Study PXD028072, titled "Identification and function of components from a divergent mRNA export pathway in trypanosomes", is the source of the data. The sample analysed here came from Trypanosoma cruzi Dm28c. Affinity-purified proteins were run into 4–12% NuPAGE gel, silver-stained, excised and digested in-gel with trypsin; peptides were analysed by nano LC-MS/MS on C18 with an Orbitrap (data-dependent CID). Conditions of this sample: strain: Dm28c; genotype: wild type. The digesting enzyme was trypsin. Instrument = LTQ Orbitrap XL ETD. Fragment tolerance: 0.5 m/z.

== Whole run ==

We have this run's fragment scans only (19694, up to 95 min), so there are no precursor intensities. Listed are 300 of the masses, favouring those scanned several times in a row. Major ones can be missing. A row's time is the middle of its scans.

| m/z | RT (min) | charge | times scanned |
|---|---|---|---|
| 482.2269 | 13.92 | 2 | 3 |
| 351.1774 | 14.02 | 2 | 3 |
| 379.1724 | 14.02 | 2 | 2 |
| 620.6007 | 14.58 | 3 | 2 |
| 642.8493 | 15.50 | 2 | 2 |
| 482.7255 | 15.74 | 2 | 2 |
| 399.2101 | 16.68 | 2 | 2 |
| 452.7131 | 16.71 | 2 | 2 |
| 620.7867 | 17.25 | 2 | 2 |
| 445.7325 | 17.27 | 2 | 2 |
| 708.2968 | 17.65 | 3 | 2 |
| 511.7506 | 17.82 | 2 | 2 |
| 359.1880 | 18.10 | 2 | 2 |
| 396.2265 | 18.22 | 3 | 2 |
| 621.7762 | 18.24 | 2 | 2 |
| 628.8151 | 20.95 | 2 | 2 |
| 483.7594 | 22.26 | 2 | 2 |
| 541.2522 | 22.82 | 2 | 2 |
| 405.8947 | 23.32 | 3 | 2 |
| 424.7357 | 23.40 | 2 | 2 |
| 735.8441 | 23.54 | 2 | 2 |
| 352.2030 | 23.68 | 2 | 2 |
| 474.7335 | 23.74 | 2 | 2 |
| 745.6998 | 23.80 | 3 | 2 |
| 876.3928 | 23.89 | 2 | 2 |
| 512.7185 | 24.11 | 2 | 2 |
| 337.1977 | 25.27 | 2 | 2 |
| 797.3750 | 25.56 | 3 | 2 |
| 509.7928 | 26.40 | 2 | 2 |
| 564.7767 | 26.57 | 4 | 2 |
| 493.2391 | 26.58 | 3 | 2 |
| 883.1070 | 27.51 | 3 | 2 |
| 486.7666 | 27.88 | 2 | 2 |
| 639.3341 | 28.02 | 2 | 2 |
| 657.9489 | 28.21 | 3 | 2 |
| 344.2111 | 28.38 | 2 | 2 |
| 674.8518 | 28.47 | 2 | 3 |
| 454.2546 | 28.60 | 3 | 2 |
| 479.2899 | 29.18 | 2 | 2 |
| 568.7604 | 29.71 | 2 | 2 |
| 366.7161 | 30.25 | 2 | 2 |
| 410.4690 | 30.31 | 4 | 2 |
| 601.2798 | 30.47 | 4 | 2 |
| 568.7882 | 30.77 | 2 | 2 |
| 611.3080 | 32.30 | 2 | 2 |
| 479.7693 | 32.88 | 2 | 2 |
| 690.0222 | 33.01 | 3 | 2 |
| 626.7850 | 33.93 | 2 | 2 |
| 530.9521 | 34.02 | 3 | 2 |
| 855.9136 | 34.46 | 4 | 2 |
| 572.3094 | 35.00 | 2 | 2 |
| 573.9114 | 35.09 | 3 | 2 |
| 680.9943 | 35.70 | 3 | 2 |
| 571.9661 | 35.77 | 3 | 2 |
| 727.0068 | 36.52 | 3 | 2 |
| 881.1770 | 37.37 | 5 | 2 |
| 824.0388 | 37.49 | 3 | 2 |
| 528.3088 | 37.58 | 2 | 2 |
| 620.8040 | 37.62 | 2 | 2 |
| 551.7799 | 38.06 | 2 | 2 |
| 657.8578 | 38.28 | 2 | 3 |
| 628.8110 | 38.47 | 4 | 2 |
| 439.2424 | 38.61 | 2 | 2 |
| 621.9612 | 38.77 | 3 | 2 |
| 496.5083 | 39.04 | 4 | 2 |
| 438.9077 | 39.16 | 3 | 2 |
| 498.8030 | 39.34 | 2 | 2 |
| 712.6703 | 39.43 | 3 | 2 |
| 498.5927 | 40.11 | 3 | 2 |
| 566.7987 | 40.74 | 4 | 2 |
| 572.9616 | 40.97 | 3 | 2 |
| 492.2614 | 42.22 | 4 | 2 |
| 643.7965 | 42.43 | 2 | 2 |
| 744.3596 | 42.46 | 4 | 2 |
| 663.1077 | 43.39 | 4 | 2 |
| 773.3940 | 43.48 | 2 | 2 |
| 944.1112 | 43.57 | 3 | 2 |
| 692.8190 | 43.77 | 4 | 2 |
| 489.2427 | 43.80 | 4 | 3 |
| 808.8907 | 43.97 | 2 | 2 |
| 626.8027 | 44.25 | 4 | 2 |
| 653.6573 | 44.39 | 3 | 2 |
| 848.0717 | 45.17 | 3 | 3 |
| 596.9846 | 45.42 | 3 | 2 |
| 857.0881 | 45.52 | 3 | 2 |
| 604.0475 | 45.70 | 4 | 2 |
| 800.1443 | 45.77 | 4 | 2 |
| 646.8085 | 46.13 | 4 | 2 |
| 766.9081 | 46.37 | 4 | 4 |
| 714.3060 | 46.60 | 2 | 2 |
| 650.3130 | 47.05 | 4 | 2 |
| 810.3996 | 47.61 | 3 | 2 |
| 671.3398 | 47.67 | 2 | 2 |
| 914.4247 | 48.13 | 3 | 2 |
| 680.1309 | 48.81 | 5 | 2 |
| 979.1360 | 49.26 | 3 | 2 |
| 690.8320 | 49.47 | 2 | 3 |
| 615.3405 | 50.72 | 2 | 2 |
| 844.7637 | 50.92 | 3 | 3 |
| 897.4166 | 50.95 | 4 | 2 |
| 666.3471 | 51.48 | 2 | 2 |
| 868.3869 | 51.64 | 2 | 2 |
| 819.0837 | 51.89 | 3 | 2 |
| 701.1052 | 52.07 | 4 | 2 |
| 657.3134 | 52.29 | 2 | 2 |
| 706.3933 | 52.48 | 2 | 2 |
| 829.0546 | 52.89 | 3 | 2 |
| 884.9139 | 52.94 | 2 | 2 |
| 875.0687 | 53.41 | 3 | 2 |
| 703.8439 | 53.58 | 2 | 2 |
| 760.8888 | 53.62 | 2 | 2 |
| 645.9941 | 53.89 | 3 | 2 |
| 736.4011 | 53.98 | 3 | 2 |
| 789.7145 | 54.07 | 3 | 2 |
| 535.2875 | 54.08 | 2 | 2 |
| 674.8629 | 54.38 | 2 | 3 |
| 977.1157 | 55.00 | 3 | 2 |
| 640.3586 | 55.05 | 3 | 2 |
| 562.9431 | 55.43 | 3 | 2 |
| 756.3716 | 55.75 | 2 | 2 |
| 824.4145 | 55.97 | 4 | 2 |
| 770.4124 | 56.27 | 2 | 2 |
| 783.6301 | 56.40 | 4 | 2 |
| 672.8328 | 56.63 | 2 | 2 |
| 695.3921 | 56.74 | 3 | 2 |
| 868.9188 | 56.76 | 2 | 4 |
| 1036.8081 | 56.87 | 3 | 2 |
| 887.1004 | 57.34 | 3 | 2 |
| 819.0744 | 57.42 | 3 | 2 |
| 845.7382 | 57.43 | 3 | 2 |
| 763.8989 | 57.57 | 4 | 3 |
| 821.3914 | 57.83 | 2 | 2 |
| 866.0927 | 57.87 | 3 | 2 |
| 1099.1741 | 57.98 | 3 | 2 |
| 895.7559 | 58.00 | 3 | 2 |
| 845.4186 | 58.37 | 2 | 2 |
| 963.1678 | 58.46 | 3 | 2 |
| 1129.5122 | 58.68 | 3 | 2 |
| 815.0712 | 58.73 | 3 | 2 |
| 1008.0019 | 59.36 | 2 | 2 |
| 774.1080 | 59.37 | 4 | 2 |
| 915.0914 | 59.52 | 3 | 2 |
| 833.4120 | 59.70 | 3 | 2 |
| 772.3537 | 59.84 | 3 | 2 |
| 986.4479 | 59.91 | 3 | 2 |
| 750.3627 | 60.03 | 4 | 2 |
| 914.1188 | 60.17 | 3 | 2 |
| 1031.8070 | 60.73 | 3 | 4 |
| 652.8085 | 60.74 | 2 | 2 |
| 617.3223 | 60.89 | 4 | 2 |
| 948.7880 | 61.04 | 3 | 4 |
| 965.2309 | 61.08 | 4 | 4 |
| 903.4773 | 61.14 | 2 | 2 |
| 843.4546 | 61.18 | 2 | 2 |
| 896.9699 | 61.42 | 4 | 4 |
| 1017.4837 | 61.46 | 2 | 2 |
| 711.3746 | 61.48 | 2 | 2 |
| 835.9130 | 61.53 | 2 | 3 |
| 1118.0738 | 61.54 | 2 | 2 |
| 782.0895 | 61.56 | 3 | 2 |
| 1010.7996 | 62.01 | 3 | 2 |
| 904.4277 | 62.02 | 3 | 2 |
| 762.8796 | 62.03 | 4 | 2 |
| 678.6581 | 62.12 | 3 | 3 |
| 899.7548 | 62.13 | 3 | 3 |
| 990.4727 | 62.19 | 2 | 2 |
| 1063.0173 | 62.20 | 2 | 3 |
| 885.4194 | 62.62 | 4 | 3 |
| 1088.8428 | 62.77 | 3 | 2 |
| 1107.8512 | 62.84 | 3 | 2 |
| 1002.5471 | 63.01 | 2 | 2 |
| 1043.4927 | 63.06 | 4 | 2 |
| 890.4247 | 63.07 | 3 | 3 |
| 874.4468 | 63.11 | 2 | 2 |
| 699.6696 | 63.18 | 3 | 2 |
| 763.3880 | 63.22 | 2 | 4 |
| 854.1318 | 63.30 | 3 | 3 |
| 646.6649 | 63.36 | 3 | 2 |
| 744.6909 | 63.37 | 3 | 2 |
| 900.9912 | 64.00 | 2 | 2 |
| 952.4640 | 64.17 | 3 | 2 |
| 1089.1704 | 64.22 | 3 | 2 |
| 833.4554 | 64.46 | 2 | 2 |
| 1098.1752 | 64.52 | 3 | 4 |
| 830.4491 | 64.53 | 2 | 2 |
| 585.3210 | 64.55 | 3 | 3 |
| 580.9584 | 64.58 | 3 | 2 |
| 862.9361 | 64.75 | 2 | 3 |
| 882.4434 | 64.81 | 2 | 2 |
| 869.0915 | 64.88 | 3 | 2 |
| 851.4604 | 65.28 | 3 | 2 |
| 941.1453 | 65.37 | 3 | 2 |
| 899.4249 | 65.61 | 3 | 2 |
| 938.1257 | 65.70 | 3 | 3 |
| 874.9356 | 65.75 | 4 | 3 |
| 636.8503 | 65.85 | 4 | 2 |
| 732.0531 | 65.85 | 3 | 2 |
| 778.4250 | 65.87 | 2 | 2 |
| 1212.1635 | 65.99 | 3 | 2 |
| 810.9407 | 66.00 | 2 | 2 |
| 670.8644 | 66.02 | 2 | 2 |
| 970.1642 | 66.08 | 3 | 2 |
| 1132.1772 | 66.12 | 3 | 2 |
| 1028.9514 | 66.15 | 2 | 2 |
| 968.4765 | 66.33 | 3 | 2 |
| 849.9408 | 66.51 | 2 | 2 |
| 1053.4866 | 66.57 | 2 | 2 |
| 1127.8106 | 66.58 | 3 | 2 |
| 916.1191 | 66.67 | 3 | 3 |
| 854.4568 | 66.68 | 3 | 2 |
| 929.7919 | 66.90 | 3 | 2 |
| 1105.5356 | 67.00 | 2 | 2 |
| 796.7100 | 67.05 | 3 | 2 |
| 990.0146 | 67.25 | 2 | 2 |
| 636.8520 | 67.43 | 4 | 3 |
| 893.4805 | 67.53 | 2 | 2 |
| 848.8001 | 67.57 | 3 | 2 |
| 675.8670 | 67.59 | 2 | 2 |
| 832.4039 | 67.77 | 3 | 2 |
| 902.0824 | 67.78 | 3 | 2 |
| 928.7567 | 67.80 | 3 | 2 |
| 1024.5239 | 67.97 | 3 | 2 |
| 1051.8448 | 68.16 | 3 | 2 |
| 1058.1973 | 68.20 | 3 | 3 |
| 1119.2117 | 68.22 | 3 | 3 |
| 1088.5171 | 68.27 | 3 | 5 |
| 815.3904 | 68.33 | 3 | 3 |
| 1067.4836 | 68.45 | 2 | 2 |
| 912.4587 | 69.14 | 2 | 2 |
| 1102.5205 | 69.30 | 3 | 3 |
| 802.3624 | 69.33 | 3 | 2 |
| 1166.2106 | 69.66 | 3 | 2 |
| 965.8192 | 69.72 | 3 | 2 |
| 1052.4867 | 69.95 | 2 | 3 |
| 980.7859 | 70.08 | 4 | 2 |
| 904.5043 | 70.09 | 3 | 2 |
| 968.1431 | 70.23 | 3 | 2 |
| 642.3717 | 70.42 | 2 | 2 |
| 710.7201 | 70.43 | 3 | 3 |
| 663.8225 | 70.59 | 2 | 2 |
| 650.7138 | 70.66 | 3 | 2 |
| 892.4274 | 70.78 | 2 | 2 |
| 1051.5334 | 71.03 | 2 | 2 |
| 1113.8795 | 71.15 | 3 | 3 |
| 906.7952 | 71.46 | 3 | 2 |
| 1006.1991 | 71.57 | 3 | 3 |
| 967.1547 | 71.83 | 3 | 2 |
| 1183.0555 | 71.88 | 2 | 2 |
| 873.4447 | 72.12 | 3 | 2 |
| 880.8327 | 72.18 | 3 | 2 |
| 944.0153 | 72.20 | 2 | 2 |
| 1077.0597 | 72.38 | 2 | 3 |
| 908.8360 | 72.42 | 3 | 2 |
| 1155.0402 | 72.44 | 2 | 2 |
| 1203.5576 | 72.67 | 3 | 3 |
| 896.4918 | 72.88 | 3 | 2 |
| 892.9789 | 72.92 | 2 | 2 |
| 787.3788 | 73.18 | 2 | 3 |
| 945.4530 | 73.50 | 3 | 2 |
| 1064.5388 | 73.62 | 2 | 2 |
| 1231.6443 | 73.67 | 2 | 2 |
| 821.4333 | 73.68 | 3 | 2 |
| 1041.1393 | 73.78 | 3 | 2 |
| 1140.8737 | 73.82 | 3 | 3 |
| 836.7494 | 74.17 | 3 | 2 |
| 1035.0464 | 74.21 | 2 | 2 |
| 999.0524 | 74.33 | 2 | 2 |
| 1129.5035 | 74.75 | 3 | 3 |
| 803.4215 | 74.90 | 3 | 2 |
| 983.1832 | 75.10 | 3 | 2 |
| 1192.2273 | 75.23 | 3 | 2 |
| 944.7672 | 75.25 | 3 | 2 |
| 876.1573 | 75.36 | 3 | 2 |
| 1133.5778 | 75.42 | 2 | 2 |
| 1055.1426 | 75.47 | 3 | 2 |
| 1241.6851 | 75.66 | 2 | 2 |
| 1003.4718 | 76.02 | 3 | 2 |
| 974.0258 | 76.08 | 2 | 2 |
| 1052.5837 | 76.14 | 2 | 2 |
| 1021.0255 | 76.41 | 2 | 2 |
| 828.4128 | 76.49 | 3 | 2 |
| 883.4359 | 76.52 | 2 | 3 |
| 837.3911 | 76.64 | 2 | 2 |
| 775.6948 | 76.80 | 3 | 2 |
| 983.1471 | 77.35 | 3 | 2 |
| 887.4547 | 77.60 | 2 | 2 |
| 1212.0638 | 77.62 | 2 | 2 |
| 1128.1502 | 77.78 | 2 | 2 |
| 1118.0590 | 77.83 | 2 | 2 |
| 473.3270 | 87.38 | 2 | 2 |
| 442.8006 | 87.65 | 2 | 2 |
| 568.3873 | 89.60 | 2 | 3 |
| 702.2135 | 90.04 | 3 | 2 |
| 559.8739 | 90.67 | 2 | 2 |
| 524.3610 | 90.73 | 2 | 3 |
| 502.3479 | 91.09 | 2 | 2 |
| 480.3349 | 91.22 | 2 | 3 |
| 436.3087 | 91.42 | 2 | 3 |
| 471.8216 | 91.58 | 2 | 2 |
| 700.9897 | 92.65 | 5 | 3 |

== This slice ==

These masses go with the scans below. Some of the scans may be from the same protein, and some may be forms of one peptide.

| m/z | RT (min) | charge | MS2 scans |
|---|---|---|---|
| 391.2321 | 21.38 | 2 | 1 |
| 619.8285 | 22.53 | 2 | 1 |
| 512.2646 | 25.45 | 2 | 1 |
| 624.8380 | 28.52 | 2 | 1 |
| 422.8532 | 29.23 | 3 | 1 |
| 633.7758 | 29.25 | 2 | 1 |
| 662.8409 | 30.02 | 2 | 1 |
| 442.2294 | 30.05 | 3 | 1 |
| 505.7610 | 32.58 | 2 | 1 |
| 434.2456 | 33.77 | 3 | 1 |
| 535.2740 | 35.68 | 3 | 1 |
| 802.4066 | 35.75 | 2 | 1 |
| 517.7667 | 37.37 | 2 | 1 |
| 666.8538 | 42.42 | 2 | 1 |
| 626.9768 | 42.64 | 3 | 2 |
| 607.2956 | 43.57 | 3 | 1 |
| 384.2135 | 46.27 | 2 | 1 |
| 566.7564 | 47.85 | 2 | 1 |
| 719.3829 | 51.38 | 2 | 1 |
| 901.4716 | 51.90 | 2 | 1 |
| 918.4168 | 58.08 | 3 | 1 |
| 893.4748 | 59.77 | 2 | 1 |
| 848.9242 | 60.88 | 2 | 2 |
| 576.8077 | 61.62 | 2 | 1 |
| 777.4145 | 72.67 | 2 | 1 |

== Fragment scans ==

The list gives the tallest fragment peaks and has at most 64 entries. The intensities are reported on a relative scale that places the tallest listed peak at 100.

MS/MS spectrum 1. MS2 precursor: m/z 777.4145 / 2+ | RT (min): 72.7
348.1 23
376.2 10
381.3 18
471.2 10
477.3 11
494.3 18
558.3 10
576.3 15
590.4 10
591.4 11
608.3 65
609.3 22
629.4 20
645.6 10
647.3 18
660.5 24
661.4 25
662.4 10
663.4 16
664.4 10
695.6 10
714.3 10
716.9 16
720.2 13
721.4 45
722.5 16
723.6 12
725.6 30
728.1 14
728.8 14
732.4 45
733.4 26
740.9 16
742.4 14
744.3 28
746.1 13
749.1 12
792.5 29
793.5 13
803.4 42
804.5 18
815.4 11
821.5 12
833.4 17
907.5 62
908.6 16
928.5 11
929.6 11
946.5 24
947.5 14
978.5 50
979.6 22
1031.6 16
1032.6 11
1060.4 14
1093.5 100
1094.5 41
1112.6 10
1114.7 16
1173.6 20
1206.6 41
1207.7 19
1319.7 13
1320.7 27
Peptide matches:
- SFLLDADAINLFSK	high, 99%
From: Multifunctional fusion protein (TCDM_06752, V5BG46)
Annotation:
ion	m/z
y10	1093.5
y5	608.3
y8	907.5
y9	978.5
y6	721.4
y10 isotope	1094.5
y11	1206.6
y7	792.5
b7-H2O	744.3
b12	1320.7
y12++	660.5
b9	946.5
b3	348.1
y5 isotope	609.3
y9 isotope	979.6
b6-H2O	629.4
b11	1173.6
y11 isotope	1207.7
b6	647.3
y4	494.3
y3	381.3
b8	833.4
y8 isotope	908.6
y6 isotope	722.5
b5	576.3
b10	1060.4
b9 isotope	947.5
y12	1319.7
y7 isotope	793.5
b9-H2O	928.5
y4-NH3	477.3
b8-H2O	815.4
b5-H2O	558.3

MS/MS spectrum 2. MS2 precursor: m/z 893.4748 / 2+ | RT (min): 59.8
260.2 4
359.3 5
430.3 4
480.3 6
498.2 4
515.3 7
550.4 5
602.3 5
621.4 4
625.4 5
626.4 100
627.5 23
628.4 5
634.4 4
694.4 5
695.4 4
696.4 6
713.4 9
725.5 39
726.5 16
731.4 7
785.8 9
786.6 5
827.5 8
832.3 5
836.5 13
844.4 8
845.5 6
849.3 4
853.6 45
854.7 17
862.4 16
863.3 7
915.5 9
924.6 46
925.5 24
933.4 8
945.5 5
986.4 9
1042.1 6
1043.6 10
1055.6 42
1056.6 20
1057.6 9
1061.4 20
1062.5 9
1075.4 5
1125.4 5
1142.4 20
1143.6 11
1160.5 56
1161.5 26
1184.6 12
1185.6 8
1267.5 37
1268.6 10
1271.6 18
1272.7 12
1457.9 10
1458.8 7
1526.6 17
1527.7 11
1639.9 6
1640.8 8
Peptide matches:
- SQLDASEMAQVPVAVLK	high, 99%
From: Paraflagellar rod protein 2 (C4B63_55g48, A0A2V2V0W2)
Annotation:
ion	m/z
y6	626.4
b11	1160.5
y9	924.6
y8	853.6
y10	1055.6
y7	725.5
b11 isotope	1161.5
y9 isotope	925.5
y6 isotope	627.5
b11-H2O	1142.4
b10	1061.4
y10 isotope	1056.6
y12	1271.6
y8 isotope	854.7
b15	1526.6
y7 isotope	726.5
b8	862.4
y8-NH3	836.5
y12 isotope	1272.7
y11	1184.6
b15 isotope	1527.7
b11-H2O isotope	1143.6
y14	1457.9
y15++	785.8
b9-H2O	915.5
b10 isotope	1062.5
b7-H2O	713.4
b8-H2O	844.4
b9	933.4
y11 isotope	1185.6
b8 isotope	863.3
b7	731.4
y14 isotope	1458.8
b5	515.3
b16	1639.9
b6	602.3
y3	359.3
b5-NH3	498.2
y4	430.3
y2	260.2

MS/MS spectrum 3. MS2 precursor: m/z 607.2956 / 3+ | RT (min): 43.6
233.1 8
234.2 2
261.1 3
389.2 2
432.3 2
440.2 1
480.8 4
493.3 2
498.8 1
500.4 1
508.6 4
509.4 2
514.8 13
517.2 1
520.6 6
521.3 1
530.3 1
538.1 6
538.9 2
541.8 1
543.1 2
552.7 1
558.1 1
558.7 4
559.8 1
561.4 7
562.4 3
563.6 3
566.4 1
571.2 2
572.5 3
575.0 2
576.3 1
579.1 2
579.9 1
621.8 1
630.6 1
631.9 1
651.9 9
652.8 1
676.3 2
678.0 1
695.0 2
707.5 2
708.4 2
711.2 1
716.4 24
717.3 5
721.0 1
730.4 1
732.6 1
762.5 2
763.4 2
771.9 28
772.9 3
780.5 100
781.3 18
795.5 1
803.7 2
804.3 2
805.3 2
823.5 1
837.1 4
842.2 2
Peptide matches:
- FIQENLDRQDEAWR	high, 99%
From: Paraflagellar rod protein 2 (C4B63_55g48, A0A2V2V0W2)
Annotation:
ion	m/z
y12++	780.5
y11++	716.4
y12-H2O+++	514.8
y10++	651.9
a2	233.1
y4	561.4
y7++	480.8
b8++	508.6
y13++	837.1
y4 isotope	562.4
b2	261.1
b3	389.2
y5	676.3
y6	804.3

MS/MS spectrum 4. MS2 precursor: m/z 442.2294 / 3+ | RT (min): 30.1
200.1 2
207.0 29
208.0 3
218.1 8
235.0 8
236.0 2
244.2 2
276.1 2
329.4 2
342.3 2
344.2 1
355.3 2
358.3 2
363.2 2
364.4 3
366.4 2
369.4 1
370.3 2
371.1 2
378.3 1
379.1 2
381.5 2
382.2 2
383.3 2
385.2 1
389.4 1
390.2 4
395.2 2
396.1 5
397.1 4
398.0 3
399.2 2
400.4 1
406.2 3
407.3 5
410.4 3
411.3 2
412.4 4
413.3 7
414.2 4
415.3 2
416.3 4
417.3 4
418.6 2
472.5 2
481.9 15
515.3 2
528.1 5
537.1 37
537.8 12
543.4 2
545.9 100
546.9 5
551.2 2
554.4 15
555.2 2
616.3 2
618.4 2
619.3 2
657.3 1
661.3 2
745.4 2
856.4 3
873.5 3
Peptide matches:
- SFQETSAIKDAK	high, 98%
From: Paraflagellar rod protein 2 (C4B63_55g48, A0A2V2V0W2)
Annotation:
ion	m/z
y10++	545.9
y10-H2O++	537.1
a2	207.0
y9++	481.9
b10++	554.4
y10-NH3++	537.8
b2	235.0
y2	218.1

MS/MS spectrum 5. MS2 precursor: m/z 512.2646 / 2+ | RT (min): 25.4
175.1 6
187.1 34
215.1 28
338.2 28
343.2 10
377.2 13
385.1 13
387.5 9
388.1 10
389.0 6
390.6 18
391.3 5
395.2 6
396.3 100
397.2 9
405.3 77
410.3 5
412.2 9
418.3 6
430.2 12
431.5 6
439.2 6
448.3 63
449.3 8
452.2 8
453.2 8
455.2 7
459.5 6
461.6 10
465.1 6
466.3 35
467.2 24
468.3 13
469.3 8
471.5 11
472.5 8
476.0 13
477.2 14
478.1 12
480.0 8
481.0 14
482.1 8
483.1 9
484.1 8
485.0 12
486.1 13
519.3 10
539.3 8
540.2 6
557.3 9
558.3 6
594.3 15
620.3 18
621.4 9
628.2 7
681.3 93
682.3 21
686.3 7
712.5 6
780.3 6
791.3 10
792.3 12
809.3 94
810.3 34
Peptide matches:
- TLQSQQYR	high, 99%
From: Paraflagellar rod protein 2 (C4B63_55g48, A0A2V2V0W2)
Annotation:
ion	m/z
y6-H2O++	396.3
y6	809.3
y5	681.3
y6++	405.3
y3-H2O	448.3
y3	466.3
y6 isotope	810.3
a2	187.1
y2	338.2
b2	215.1
y5 isotope	682.3
y4	594.3
y6-NH3	792.3
b4	430.2
b3	343.2
b4-H2O	412.2
y3-H2O isotope	449.3
b6	686.3
y1	175.1
b5	558.3

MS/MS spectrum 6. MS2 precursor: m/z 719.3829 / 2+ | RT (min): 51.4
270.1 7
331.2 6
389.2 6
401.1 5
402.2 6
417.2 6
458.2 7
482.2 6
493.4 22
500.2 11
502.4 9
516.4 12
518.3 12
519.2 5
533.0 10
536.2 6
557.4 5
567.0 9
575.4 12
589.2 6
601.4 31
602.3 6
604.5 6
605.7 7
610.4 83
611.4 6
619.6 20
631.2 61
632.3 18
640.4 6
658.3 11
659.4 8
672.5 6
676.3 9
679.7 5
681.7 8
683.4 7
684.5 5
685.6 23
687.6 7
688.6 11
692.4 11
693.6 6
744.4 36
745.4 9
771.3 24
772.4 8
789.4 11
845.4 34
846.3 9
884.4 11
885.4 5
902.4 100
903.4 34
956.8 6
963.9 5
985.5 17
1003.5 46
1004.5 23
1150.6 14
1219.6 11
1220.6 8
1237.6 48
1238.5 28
Peptide matches:
- TVSFTGTIDNAIAK	high, 99%
From: Paraflagellar rod protein 2 (C4B63_55g48, A0A2V2V0W2)
Annotation:
ion	m/z
y9	902.4
y12-H2O++	610.4
y6	631.2
y12	1237.6
y10	1003.5
y7	744.4
y9 isotope	903.4
y8	845.4
y12 isotope	1238.5
y10 isotope	1004.5
y10-H2O++	493.4
y12++	619.6
y6 isotope	632.3
y10-H2O	985.5
y11	1150.6
b5-H2O	518.3
y5	516.4
b6-H2O	575.4
b8-H2O	789.4
y9-H2O	884.4
y12-H2O	1219.6
b7-H2O	676.3
y10++	502.4
y7 isotope	745.4
y11-H2O++	567.0
y8 isotope	846.3
b3-H2O	270.1
y4	402.2
b4-H2O	417.2
b5	536.2
y3	331.2

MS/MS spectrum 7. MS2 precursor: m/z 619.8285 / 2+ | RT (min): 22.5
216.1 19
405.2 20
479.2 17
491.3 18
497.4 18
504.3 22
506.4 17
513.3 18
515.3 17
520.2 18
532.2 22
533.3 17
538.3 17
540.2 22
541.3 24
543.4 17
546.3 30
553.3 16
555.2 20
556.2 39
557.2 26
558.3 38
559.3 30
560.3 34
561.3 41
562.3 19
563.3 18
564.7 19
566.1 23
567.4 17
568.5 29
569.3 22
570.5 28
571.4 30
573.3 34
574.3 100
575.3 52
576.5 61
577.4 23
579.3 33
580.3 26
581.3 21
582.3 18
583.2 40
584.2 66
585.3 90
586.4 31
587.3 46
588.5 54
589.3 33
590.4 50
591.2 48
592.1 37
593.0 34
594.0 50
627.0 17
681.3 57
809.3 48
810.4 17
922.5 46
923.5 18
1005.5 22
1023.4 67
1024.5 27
Relative to scan 5, the neutral mass is about 215.13 Da heavier. Shared peaks include that scan's y5, y6 and y6++. Moved by the same mass: scan 5's b3 to 558.3 (b5 here).
Peptide matches:
- SKTLQSQQYR	high, 99%
From: Paraflagellar rod protein 2 (C4B63_55g48, A0A2V2V0W2)
Annotation:
ion	m/z
y8	1023.4
y9++	576.5
y5	681.3
y6	809.3
y7	922.5
b5	558.3
y8 isotope	1024.5
b5-NH3	541.3
y8-H2O	1005.5
b5-H2O	540.2
y6++	405.2
b2	216.1
y7 isotope	923.5
y6 isotope	810.4

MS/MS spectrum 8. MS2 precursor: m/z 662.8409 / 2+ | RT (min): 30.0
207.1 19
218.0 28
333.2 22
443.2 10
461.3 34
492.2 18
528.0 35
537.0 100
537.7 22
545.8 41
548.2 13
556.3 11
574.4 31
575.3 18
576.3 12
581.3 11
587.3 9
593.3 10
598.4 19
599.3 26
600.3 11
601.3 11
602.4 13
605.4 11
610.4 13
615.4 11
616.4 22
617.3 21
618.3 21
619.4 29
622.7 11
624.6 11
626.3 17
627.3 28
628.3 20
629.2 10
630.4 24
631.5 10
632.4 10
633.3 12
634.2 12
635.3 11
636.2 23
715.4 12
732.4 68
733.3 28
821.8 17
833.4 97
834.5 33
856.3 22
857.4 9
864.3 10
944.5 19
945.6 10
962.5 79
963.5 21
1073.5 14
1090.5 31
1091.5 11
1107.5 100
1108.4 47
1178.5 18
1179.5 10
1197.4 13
Peptide matches:
- SFQETSAIKDAK	high, 99%
From: Paraflagellar rod protein 2 (C4B63_55g48, A0A2V2V0W2)
Annotation:
ion	m/z
b10	1107.5
y8	833.4
y9	962.5
y7	732.4
b10 isotope	1108.4
y10++	545.8
y4	461.3
y8 isotope	834.5
y5	574.4
y10	1090.5
y11++	619.4
y6-H2O	627.3
y7 isotope	733.3
y2	218.0
y3	333.2
y9 isotope	963.5
a2	207.1
y9-H2O	944.5
b11	1178.5
b4	492.2
y10-NH3	1073.5
y7-NH3	715.4
y5-H2O	556.3
y10 isotope	1091.5
y9-H2O isotope	945.6
b8	864.3
b11 isotope	1179.5
b5	593.3

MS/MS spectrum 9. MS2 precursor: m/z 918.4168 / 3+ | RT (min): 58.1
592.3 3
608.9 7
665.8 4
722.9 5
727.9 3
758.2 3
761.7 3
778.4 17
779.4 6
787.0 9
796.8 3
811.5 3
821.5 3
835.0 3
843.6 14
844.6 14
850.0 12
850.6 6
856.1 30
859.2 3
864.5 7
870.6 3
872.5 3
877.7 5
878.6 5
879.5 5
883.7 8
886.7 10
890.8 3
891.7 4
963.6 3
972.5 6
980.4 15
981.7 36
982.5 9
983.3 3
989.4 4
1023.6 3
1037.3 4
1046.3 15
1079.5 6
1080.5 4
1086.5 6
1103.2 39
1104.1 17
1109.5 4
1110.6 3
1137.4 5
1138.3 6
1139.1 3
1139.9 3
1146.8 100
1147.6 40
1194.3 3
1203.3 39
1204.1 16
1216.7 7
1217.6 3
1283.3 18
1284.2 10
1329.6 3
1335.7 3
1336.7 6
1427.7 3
Peptide matches:
- TSC[+57.0215]LSNEEFIQDLHVSDWSETQK	high, 99%
From: Paraflagellar rod protein 2 (C4B63_55g48, A0A2V2V0W2)
Annotation:
ion	m/z
y19++	1146.8
y18++	1103.2
y20++	1203.3
y16++	981.7
y21+++	856.1
y21++	1283.3
y6	778.4
y17++	1046.3
y8	980.4
y14++	843.6
y21-H2O+++	850.0
y13++	787.0
y10	1216.7
y6 isotope	779.4
y9	1079.5
y12++	722.9
y9 isotope	1080.5
y5	592.3
y10 isotope	1217.6
y11	1329.6

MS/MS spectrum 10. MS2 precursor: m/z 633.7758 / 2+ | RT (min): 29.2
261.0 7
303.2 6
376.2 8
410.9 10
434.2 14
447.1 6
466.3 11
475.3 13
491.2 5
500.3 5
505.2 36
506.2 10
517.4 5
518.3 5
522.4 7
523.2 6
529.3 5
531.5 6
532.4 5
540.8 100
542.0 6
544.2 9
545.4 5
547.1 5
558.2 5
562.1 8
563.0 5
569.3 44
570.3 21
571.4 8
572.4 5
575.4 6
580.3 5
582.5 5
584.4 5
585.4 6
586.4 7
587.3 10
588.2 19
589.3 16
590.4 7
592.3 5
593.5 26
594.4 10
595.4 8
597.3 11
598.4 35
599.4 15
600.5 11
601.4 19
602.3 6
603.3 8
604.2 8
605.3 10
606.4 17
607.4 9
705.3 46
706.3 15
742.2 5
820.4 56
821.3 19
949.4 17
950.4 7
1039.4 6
Peptide matches:
- ADMEDAEAMKR	high, 99%
From: Paraflagellar rod protein 2 (C4B63_55g48, A0A2V2V0W2)
Annotation:
ion	m/z
y9++	540.8
y7	820.4
y6	705.3
y4	505.2
y10++	598.4
y7 isotope	821.3
y8	949.4
y6 isotope	706.3
y3	434.2
y8++	475.3
y8-H2O++	466.3
y4 isotope	506.2
y7++	410.9
b5	562.1
y8 isotope	950.4
b4	447.1
y2	303.2

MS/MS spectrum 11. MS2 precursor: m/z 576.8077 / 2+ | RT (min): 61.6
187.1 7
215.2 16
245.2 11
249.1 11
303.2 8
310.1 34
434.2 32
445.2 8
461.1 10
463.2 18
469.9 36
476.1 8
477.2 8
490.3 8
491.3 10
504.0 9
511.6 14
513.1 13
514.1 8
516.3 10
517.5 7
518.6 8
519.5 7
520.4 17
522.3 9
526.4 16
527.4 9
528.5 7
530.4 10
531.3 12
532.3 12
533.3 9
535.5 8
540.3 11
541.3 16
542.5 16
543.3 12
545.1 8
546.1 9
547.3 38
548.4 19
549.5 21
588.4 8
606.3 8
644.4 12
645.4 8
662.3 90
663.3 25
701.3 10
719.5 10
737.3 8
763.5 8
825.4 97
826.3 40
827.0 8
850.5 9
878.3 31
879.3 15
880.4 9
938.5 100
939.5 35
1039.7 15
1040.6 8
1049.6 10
Peptide matches:
- ITLYDLMQR	high, 99%
From: Multifunctional fusion protein (TCDM_06752, V5BG46)
Annotation:
ion	m/z
y7	938.5
y6	825.4
y5	662.3
y6 isotope	826.3
y4	547.3
y7++	469.9
y7 isotope	939.5
y3	434.2
y5 isotope	663.3
y8++	520.4
b2	215.2
y8	1039.7
b6	719.5
b6-H2O	701.3
b4	491.3
b7	850.5
y8 isotope	1040.6
y2	303.2
b5-H2O	588.4
b5	606.3
a2	187.1

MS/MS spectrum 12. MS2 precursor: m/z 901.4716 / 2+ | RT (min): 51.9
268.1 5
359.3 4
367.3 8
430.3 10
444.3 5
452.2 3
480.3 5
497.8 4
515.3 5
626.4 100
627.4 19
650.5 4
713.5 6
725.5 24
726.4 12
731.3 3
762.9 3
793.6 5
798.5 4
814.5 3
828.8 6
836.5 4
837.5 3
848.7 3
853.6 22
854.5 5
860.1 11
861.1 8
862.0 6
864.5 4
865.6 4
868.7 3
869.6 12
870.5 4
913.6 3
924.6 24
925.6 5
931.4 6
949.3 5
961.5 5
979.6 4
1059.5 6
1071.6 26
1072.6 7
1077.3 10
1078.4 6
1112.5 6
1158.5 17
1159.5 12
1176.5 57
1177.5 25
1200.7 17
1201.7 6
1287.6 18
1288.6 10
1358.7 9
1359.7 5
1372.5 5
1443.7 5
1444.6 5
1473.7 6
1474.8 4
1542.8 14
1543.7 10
Compared with scan 2, the neutral mass is about 15.99 Da heavier. Shared peaks include scan 2's b5, b7, y3, y4, y6, y7, y8 and y9. Moved by the same mass: that scan's b9 to 949.3, b10 to 1077.3, b11 to 1176.5, b15 to 1542.8, y10 to 1071.6.
Peptide matches:
- SQLDASEM[+15.9949]AQVPVAVLK	high, 99%
From: Paraflagellar rod protein 2 (C4B63_55g48, A0A2V2V0W2)
Annotation:
ion	m/z
y6	626.4
b11	1176.5
y10	1071.6
b11 isotope	1177.5
y9	924.6
y7	725.5
y8	853.6
y6 isotope	627.4
y12	1287.6
b11-H2O	1158.5
y11	1200.7
b15	1542.8
y7 isotope	726.4
y4	430.3
b10	1077.3
b15 isotope	1543.7
y12 isotope	1288.6
y13	1358.7
y10 isotope	1072.6
b10-H2O	1059.5
b9-H2O	931.4
y11 isotope	1201.7
y14	1473.7
b10 isotope	1078.4
b9	949.3
b4	444.3
b5	515.3
b14	1443.7
y8 isotope	854.5
b14 isotope	1444.6
b13	1372.5
y13 isotope	1359.7
y9 isotope	925.6
y14 isotope	1474.8
y8-NH3	836.5
y3	359.3
b7	731.3

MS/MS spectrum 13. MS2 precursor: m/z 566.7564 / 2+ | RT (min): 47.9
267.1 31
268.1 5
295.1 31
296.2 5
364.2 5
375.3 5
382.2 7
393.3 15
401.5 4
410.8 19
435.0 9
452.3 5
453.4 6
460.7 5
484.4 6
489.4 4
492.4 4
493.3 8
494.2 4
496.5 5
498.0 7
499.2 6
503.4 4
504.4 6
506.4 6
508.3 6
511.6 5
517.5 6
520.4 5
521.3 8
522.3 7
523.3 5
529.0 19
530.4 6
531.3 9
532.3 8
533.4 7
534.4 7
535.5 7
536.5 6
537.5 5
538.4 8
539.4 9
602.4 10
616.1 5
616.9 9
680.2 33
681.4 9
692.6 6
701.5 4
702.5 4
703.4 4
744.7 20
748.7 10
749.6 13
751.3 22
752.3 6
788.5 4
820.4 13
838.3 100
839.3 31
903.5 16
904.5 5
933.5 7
Peptide matches:
- FFSADGDFAR	high, 99%
From: V-type proton ATPase subunit (TCDM_08665, V5ARU6)
Annotation:
ion	m/z
y8	838.3
y6	680.2
b2	295.1
y8 isotope	839.3
a2	267.1
y7	751.3
y8-H2O++	410.8
y3	393.3
y8-H2O	820.4
y6 isotope	681.4
b3	382.2
y4	508.3
y7 isotope	752.3
b3-H2O	364.2

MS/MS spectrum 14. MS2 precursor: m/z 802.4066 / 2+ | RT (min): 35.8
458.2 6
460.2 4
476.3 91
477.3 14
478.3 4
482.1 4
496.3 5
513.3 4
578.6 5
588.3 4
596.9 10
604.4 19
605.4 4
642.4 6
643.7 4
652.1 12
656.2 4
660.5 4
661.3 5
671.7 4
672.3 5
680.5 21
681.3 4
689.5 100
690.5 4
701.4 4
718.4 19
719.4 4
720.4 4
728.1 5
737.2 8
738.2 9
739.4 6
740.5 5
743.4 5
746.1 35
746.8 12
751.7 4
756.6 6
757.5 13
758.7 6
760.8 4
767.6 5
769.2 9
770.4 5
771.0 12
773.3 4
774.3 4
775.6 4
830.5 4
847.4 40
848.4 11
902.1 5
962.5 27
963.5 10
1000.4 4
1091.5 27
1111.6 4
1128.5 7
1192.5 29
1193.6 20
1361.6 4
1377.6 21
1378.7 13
Peptide matches:
- IIGQTEDENKPFGR	high, 99%
From: Paraflagellar rod protein 2 (C4B63_55g48, A0A2V2V0W2)
Annotation:
ion	m/z
y12++	689.5
y4	476.3
y7	847.4
y13++	746.1
y10	1192.5
y8	962.5
y9	1091.5
y12-H2O++	680.5
y12	1377.6
y10 isotope	1193.6
y5	604.4
y6	718.4
y4 isotope	477.3
y12 isotope	1378.7
y7 isotope	848.4
y10++	596.9
y8 isotope	963.5
b10	1128.5
b6	642.4
y4-H2O	458.2
b5-NH3	496.3
y5 isotope	605.4
y6-NH3	701.4
y6 isotope	719.4
b10-NH3	1111.6
b9	1000.4
b5	513.3

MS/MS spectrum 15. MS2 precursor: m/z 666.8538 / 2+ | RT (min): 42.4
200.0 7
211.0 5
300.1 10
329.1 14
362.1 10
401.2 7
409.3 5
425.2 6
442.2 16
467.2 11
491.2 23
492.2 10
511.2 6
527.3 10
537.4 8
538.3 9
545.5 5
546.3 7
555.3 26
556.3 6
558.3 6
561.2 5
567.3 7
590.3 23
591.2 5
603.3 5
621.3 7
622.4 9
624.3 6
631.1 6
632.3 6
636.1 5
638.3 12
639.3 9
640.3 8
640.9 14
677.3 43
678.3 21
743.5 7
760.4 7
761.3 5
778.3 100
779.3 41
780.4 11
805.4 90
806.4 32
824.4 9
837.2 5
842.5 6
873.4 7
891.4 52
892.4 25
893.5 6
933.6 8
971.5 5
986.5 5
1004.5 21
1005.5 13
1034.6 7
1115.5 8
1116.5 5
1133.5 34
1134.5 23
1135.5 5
Peptide matches:
- AQELLTSVEGGTK	high, 99%
From: Paraflagellar rod protein 2 (C4B63_55g48, A0A2V2V0W2)
Annotation:
ion	m/z
y8	778.3
y9	891.4
y7	677.3
y8 isotope	779.3
y11	1133.5
b5	555.3
y9 isotope	892.4
y11 isotope	1134.5
y6	590.3
y5	491.2
y10	1004.5
y7 isotope	678.3
b4	442.2
b3	329.1
y10 isotope	1005.5
b6-H2O	638.3
a5	527.3
y4	362.1
y5 isotope	492.2
y12-H2O++	622.4
b5-NH3	538.3
b8-H2O	824.4
y11-H2O	1115.5
y9-H2O	873.4
b2	200.0
y8-H2O	760.4
y11++	567.3
b7	743.5
b5 isotope	556.3
b4-NH3	425.2
b8	842.5
b9	971.5
y6 isotope	591.2
y10-H2O	986.5

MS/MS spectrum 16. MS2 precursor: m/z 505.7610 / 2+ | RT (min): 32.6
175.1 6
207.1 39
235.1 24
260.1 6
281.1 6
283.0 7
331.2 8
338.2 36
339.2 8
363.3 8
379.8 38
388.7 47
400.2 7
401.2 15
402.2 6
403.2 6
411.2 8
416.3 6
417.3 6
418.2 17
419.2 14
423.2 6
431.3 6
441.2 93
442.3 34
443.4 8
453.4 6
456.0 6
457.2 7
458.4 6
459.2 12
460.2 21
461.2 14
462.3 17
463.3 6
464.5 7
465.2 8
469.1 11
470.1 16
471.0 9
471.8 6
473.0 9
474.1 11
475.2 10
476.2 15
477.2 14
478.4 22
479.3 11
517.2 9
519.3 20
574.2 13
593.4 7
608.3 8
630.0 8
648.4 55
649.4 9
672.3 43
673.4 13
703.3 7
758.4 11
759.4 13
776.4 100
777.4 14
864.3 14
Compared with scan 8, the neutral mass is about 314.16 Da lighter. Shared peaks include that scan's b5 and b8. Shifted by that mass: that scan's y5 to 260.1 (y2 here), y7 to 418.2 (y4 here), y8 to 519.3 (y5 here), y9 to 648.4 (y6 here), y10 to 776.4 (y7 here).
Peptide matches:
- SFQETSAIK	high, 99%
From: Paraflagellar rod protein 2 (C4B63_55g48, A0A2V2V0W2)
Annotation:
ion	m/z
y7	776.4
y6	648.4
y7++	388.7
a2	207.1
b2	235.1
y5	519.3
y4	418.2
y8++	462.3
y4-NH3	401.2
y7 isotope	777.4
b8	864.3
y7-NH3	759.4
y7-H2O	758.4
y6 isotope	649.4
y3	331.2
b3	363.3
y4-H2O	400.2
b5	593.4
y2	260.1

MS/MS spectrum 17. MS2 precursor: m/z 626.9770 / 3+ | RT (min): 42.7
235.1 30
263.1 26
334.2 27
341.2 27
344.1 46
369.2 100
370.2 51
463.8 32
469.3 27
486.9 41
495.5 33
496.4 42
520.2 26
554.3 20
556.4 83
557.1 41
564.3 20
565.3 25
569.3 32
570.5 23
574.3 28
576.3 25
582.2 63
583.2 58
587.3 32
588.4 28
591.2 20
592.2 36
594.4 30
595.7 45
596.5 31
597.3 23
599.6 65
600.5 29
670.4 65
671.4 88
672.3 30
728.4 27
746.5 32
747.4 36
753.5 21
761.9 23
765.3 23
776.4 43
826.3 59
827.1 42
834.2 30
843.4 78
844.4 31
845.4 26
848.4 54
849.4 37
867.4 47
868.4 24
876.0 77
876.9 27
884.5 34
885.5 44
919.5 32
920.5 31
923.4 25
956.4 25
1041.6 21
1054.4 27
Peptide matches:
- KVEYQQFLDVC[+57.0215]GQHK	high, 99%
From: Paraflagellar rod protein 2 (C4B63_55g48, A0A2V2V0W2)
Annotation:
ion	m/z
y7	843.4
y14++	876.0
y13++	826.3
b6	776.4
y7 isotope	844.4
y6	728.4
y4	469.3
b4	520.2
y8	956.4
b9++	576.3
b7	923.4
y12++	761.9

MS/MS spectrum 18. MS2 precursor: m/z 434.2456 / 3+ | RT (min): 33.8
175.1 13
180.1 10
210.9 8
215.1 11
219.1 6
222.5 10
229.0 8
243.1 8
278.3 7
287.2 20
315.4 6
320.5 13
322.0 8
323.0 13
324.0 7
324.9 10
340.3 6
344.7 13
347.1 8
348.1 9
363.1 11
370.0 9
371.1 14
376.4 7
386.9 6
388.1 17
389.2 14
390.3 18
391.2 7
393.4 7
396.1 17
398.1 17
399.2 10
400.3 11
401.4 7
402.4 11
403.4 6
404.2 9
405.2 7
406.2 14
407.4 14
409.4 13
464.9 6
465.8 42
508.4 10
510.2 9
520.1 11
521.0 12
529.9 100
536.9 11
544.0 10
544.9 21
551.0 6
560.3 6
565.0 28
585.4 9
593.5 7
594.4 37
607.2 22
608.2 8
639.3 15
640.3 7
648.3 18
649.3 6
Peptide matches:
- LEKIEDELRR	high, 99%
From: Paraflagellar rod protein 2 (C4B63_55g48, A0A2V2V0W2)
Annotation:
ion	m/z
y8++	529.9
y7++	465.8
y9++	594.4
y5++	344.7
y6++	409.4
y1	175.1
a2	215.1
b2	243.1

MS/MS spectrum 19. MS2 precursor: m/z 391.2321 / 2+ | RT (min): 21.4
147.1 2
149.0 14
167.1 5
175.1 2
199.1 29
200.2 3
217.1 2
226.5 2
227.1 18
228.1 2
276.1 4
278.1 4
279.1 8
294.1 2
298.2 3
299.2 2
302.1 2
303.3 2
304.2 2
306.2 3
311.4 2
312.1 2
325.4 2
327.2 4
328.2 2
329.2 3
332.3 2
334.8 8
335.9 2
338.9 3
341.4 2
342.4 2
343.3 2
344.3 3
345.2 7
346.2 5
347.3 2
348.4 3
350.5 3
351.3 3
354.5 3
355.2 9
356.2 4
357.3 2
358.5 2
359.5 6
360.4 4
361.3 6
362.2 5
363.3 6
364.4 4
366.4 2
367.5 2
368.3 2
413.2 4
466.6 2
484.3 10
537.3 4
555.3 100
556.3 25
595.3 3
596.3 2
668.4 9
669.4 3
Peptide matches:
- LLAAHEK	high, 99%
From: Paraflagellar rod protein 2 (C4B63_55g48, A0A2V2V0W2)
Annotation:
ion	m/z
y5	555.3
a2	199.1
y5 isotope	556.3
b2	227.1
y4	484.3
y6	668.4
y6++	334.8
y5-H2O	537.3
y2	276.1
y3	413.2
b3	298.2
b4-H2O	351.3
y6 isotope	669.4
y1	147.1

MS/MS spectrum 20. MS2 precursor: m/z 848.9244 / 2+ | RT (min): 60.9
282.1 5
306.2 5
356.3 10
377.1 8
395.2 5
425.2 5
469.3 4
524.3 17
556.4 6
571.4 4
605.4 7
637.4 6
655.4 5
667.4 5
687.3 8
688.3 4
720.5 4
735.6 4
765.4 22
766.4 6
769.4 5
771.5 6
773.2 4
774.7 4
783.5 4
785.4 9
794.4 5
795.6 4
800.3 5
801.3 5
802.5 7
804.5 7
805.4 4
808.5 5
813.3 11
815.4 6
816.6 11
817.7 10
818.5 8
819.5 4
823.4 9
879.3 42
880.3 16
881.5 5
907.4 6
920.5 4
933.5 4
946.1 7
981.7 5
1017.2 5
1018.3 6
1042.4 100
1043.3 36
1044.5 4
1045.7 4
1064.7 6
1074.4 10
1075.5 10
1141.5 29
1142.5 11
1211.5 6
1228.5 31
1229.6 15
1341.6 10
Peptide matches:
- LLELSVYNC[+57.0215]DLAMR	high, 99%
From: Paraflagellar rod protein 2 (C4B63_55g48, A0A2V2V0W2)
Annotation:
ion	m/z
y8	1042.4
y7	879.3
y8 isotope	1043.3
y10	1228.5
y9	1141.5
y6	765.4
y7 isotope	880.3
y10 isotope	1229.6
y9 isotope	1142.5
b9-H2O	1074.4
b3	356.3
y11	1341.6
y3	377.1
b7	818.5
y5	605.4
y6 isotope	766.4
b6-H2O	637.4
b5	556.4
y10-NH3	1211.5
y2	306.2
b6	655.4
b4	469.3
y9++	571.4
b7 isotope	819.5

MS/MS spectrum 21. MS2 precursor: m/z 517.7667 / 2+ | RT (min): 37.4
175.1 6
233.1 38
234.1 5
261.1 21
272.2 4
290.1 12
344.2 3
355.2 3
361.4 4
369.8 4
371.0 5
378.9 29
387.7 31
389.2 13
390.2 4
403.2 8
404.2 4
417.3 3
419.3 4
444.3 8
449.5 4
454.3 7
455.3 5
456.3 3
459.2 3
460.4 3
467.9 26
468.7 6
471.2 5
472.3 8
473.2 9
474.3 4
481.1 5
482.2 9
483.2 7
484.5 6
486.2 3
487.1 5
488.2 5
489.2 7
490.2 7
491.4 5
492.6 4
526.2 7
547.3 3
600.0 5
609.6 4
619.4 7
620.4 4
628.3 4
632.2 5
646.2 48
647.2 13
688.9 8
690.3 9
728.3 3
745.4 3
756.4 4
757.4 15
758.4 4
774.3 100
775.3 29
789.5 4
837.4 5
Compared with scan 3, the neutral mass is about 785.35 Da lighter. Shared peaks include scan 3's b2 and b3. Moved by the same mass, divided by the ion's charge: that scan's y12++ to 387.7 (y6++ here), y13++ to 444.3 (y7++ here).
Peptide matches:
- FIQENLDR	high, 99%
From: Paraflagellar rod protein 2 (C4B63_55g48, A0A2V2V0W2)
Annotation:
ion	m/z
y6	774.3
y5	646.2
a2	233.1
y6++	387.7
y6-H2O++	378.9
y6 isotope	775.3
b2	261.1
y6-NH3	757.4
y5 isotope	647.2
b3	389.2
y2	290.1
y7++	444.3
y3	403.2
a4	490.2
y1	175.1
b5	632.2
y6-NH3 isotope	758.4
b3 isotope	390.2
y5-H2O	628.3
y2-H2O	272.2
b6	745.4
b6-NH3	728.3

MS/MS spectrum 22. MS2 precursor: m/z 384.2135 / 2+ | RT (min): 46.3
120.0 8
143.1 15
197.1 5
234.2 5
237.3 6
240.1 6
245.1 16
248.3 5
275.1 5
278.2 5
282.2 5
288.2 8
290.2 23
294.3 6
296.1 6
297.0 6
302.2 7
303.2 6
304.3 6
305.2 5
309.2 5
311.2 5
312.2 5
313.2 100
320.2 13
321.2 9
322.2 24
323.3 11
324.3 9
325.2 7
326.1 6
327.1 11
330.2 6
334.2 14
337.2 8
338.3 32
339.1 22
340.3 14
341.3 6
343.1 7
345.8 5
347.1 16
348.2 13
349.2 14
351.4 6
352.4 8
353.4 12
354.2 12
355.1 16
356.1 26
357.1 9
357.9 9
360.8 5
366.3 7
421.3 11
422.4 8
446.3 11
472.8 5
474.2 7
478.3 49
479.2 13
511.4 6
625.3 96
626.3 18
Peptide matches:
- AAFGVFR	high, 99%
From: Multifunctional fusion protein (TCDM_06752, V5BG46)
Annotation:
ion	m/z
y5++	313.2
y5	625.3
y4	478.3
y2	322.2
b3	290.2
y5 isotope	626.3
b4	347.1
b2	143.1
y4 isotope	479.2
y3	421.3
b5	446.3
imm(F)	120.0

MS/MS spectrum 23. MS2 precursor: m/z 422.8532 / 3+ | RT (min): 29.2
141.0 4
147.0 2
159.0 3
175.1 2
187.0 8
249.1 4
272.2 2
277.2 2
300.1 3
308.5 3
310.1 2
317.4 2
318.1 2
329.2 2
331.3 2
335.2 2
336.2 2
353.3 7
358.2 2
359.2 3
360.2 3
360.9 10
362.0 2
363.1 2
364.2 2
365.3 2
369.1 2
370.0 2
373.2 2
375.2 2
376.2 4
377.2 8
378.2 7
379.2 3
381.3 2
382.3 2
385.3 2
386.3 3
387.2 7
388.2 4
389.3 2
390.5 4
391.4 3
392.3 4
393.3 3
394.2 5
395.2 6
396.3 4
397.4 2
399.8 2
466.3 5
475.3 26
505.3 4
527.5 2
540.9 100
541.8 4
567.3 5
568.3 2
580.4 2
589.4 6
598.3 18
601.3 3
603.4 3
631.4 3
Same neutral mass as scan 10, at another charge and at about the same time. Recurring here: scan 10's y4, y8++, y9++ and y10++.
Peptide matches:
- ADMEDAEAMKR	high, 99%
From: Paraflagellar rod protein 2 (C4B63_55g48, A0A2V2V0W2)
Annotation:
ion	m/z
y9++	540.9
y8++	475.3
y10++	598.3
y9+++	360.9
b2	187.0
y4	505.3
y1	175.1

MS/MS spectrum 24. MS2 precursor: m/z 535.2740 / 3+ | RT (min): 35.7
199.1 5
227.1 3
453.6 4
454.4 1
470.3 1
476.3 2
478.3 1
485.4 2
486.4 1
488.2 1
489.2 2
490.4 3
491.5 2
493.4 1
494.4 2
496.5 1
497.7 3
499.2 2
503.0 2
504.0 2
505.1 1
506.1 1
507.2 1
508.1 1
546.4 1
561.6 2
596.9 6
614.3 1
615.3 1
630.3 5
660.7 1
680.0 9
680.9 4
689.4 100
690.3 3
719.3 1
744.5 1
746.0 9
The same neutral mass as scan 14, at another charge and at about the same time. The peaks in common include scan 14's y4, y10++, y12++ and y13++.
Peptide matches:
- IIGQTEDENKPFGR	fairly high, 90%
From: Paraflagellar rod protein 2 (C4B63_55g48, A0A2V2V0W2)
Annotation:
ion	m/z
y12++	689.4
y13++	746.0
y10++	596.9
a2	199.1
b2	227.1
y13+++	497.7
y4	476.3

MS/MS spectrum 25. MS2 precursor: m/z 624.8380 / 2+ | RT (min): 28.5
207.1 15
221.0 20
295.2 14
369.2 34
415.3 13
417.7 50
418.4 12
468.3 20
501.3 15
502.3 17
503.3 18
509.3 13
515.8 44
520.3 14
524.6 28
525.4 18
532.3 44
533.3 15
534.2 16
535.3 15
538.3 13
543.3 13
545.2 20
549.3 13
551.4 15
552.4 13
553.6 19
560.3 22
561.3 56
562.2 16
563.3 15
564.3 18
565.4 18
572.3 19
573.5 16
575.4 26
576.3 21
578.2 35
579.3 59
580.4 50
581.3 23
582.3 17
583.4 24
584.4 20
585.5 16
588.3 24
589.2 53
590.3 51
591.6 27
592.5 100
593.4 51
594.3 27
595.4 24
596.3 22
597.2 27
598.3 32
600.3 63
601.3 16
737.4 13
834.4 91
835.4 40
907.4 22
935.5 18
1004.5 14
Peptide matches:
- TVITPHPGEAAR	high, 99%
From: Multifunctional fusion protein (TCDM_06752, V5BG46)
Annotation:
ion	m/z
y8	834.4
y6	600.3
y8++	417.7
y8 isotope	835.4
y7++	369.2
y9++	468.3
y9	935.5
y5	503.3
y6 isotope	601.3
b4	415.3
y7	737.4

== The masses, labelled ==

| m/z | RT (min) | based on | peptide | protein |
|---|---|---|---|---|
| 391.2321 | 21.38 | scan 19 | LLAAHEK | Paraflagellar rod protein 2 (A0A2V2V0W2) |
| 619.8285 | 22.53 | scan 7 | SKTLQSQQYR | Paraflagellar rod protein 2 (A0A2V2V0W2) |
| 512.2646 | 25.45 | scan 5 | TLQSQQYR | Paraflagellar rod protein 2 (A0A2V2V0W2) |
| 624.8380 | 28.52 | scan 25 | TVITPHPGEAAR | Multifunctional fusion protein (V5BG46) |
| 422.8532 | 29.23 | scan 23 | ADMEDAEAMKR | Paraflagellar rod protein 2 (A0A2V2V0W2) |
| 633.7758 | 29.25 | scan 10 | ADMEDAEAMKR | Paraflagellar rod protein 2 (A0A2V2V0W2) |
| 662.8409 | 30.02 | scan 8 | SFQETSAIKDAK | Paraflagellar rod protein 2 (A0A2V2V0W2) |
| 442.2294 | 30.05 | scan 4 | SFQETSAIKDAK | Paraflagellar rod protein 2 (A0A2V2V0W2) |
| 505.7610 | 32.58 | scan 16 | SFQETSAIK | Paraflagellar rod protein 2 (A0A2V2V0W2) |
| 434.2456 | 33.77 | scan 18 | LEKIEDELRR | Paraflagellar rod protein 2 (A0A2V2V0W2) |
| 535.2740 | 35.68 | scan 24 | IIGQTEDENKPFGR | Paraflagellar rod protein 2 (A0A2V2V0W2) |
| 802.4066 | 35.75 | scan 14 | IIGQTEDENKPFGR | Paraflagellar rod protein 2 (A0A2V2V0W2) |
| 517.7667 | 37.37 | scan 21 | FIQENLDR | Paraflagellar rod protein 2 (A0A2V2V0W2) |
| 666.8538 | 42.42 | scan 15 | AQELLTSVEGGTK | Paraflagellar rod protein 2 (A0A2V2V0W2) |
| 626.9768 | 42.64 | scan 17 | KVEYQQFLDVC[+57.0215]GQHK | Paraflagellar rod protein 2 (A0A2V2V0W2) |
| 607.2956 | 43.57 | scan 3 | FIQENLDRQDEAWR | Paraflagellar rod protein 2 (A0A2V2V0W2) |
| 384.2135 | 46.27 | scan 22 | AAFGVFR | Multifunctional fusion protein (V5BG46) |
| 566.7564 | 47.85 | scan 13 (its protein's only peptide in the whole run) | FFSADGDFAR | V-type proton ATPase subunit (V5ARU6) (rests on one peptide) |
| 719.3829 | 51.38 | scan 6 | TVSFTGTIDNAIAK | Paraflagellar rod protein 2 (A0A2V2V0W2) |
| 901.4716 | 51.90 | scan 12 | SQLDASEM[+15.9949]AQVPVAVLK | Paraflagellar rod protein 2 (A0A2V2V0W2) |
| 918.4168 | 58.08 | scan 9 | TSC[+57.0215]LSNEEFIQDLHVSDWSETQK | Paraflagellar rod protein 2 (A0A2V2V0W2) |
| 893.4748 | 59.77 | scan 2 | SQLDASEMAQVPVAVLK | Paraflagellar rod protein 2 (A0A2V2V0W2) |
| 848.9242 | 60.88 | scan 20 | LLELSVYNC[+57.0215]DLAMR | Paraflagellar rod protein 2 (A0A2V2V0W2) |
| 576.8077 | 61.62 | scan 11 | ITLYDLMQR | Multifunctional fusion protein (V5BG46) |
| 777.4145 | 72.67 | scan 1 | SFLLDADAINLFSK | Multifunctional fusion protein (V5BG46) |

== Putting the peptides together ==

- Scans 1, 11, 22 and 25: 4 peptides of Multifunctional fusion protein (TCDM_06752, V5BG46). These scans cover residues 44-52, 56-62, 372-385 and 405-416 of its 591 residues.
- Scans 2, 3, 4, 5, 6, 7, 8, 9, 10, 12, 14, 15, 16, 17, 18, 19, 20, 21, 23 and 24: 16 peptides of Paraflagellar rod protein 2 (C4B63_55g48, A0A2V2V0W2). These scans cover residues 43-65, 68-87, 143-183, 255-268, 276-287, 308-318, 329-342, 376-390, 392-405 and 582-591 of its 600 residues.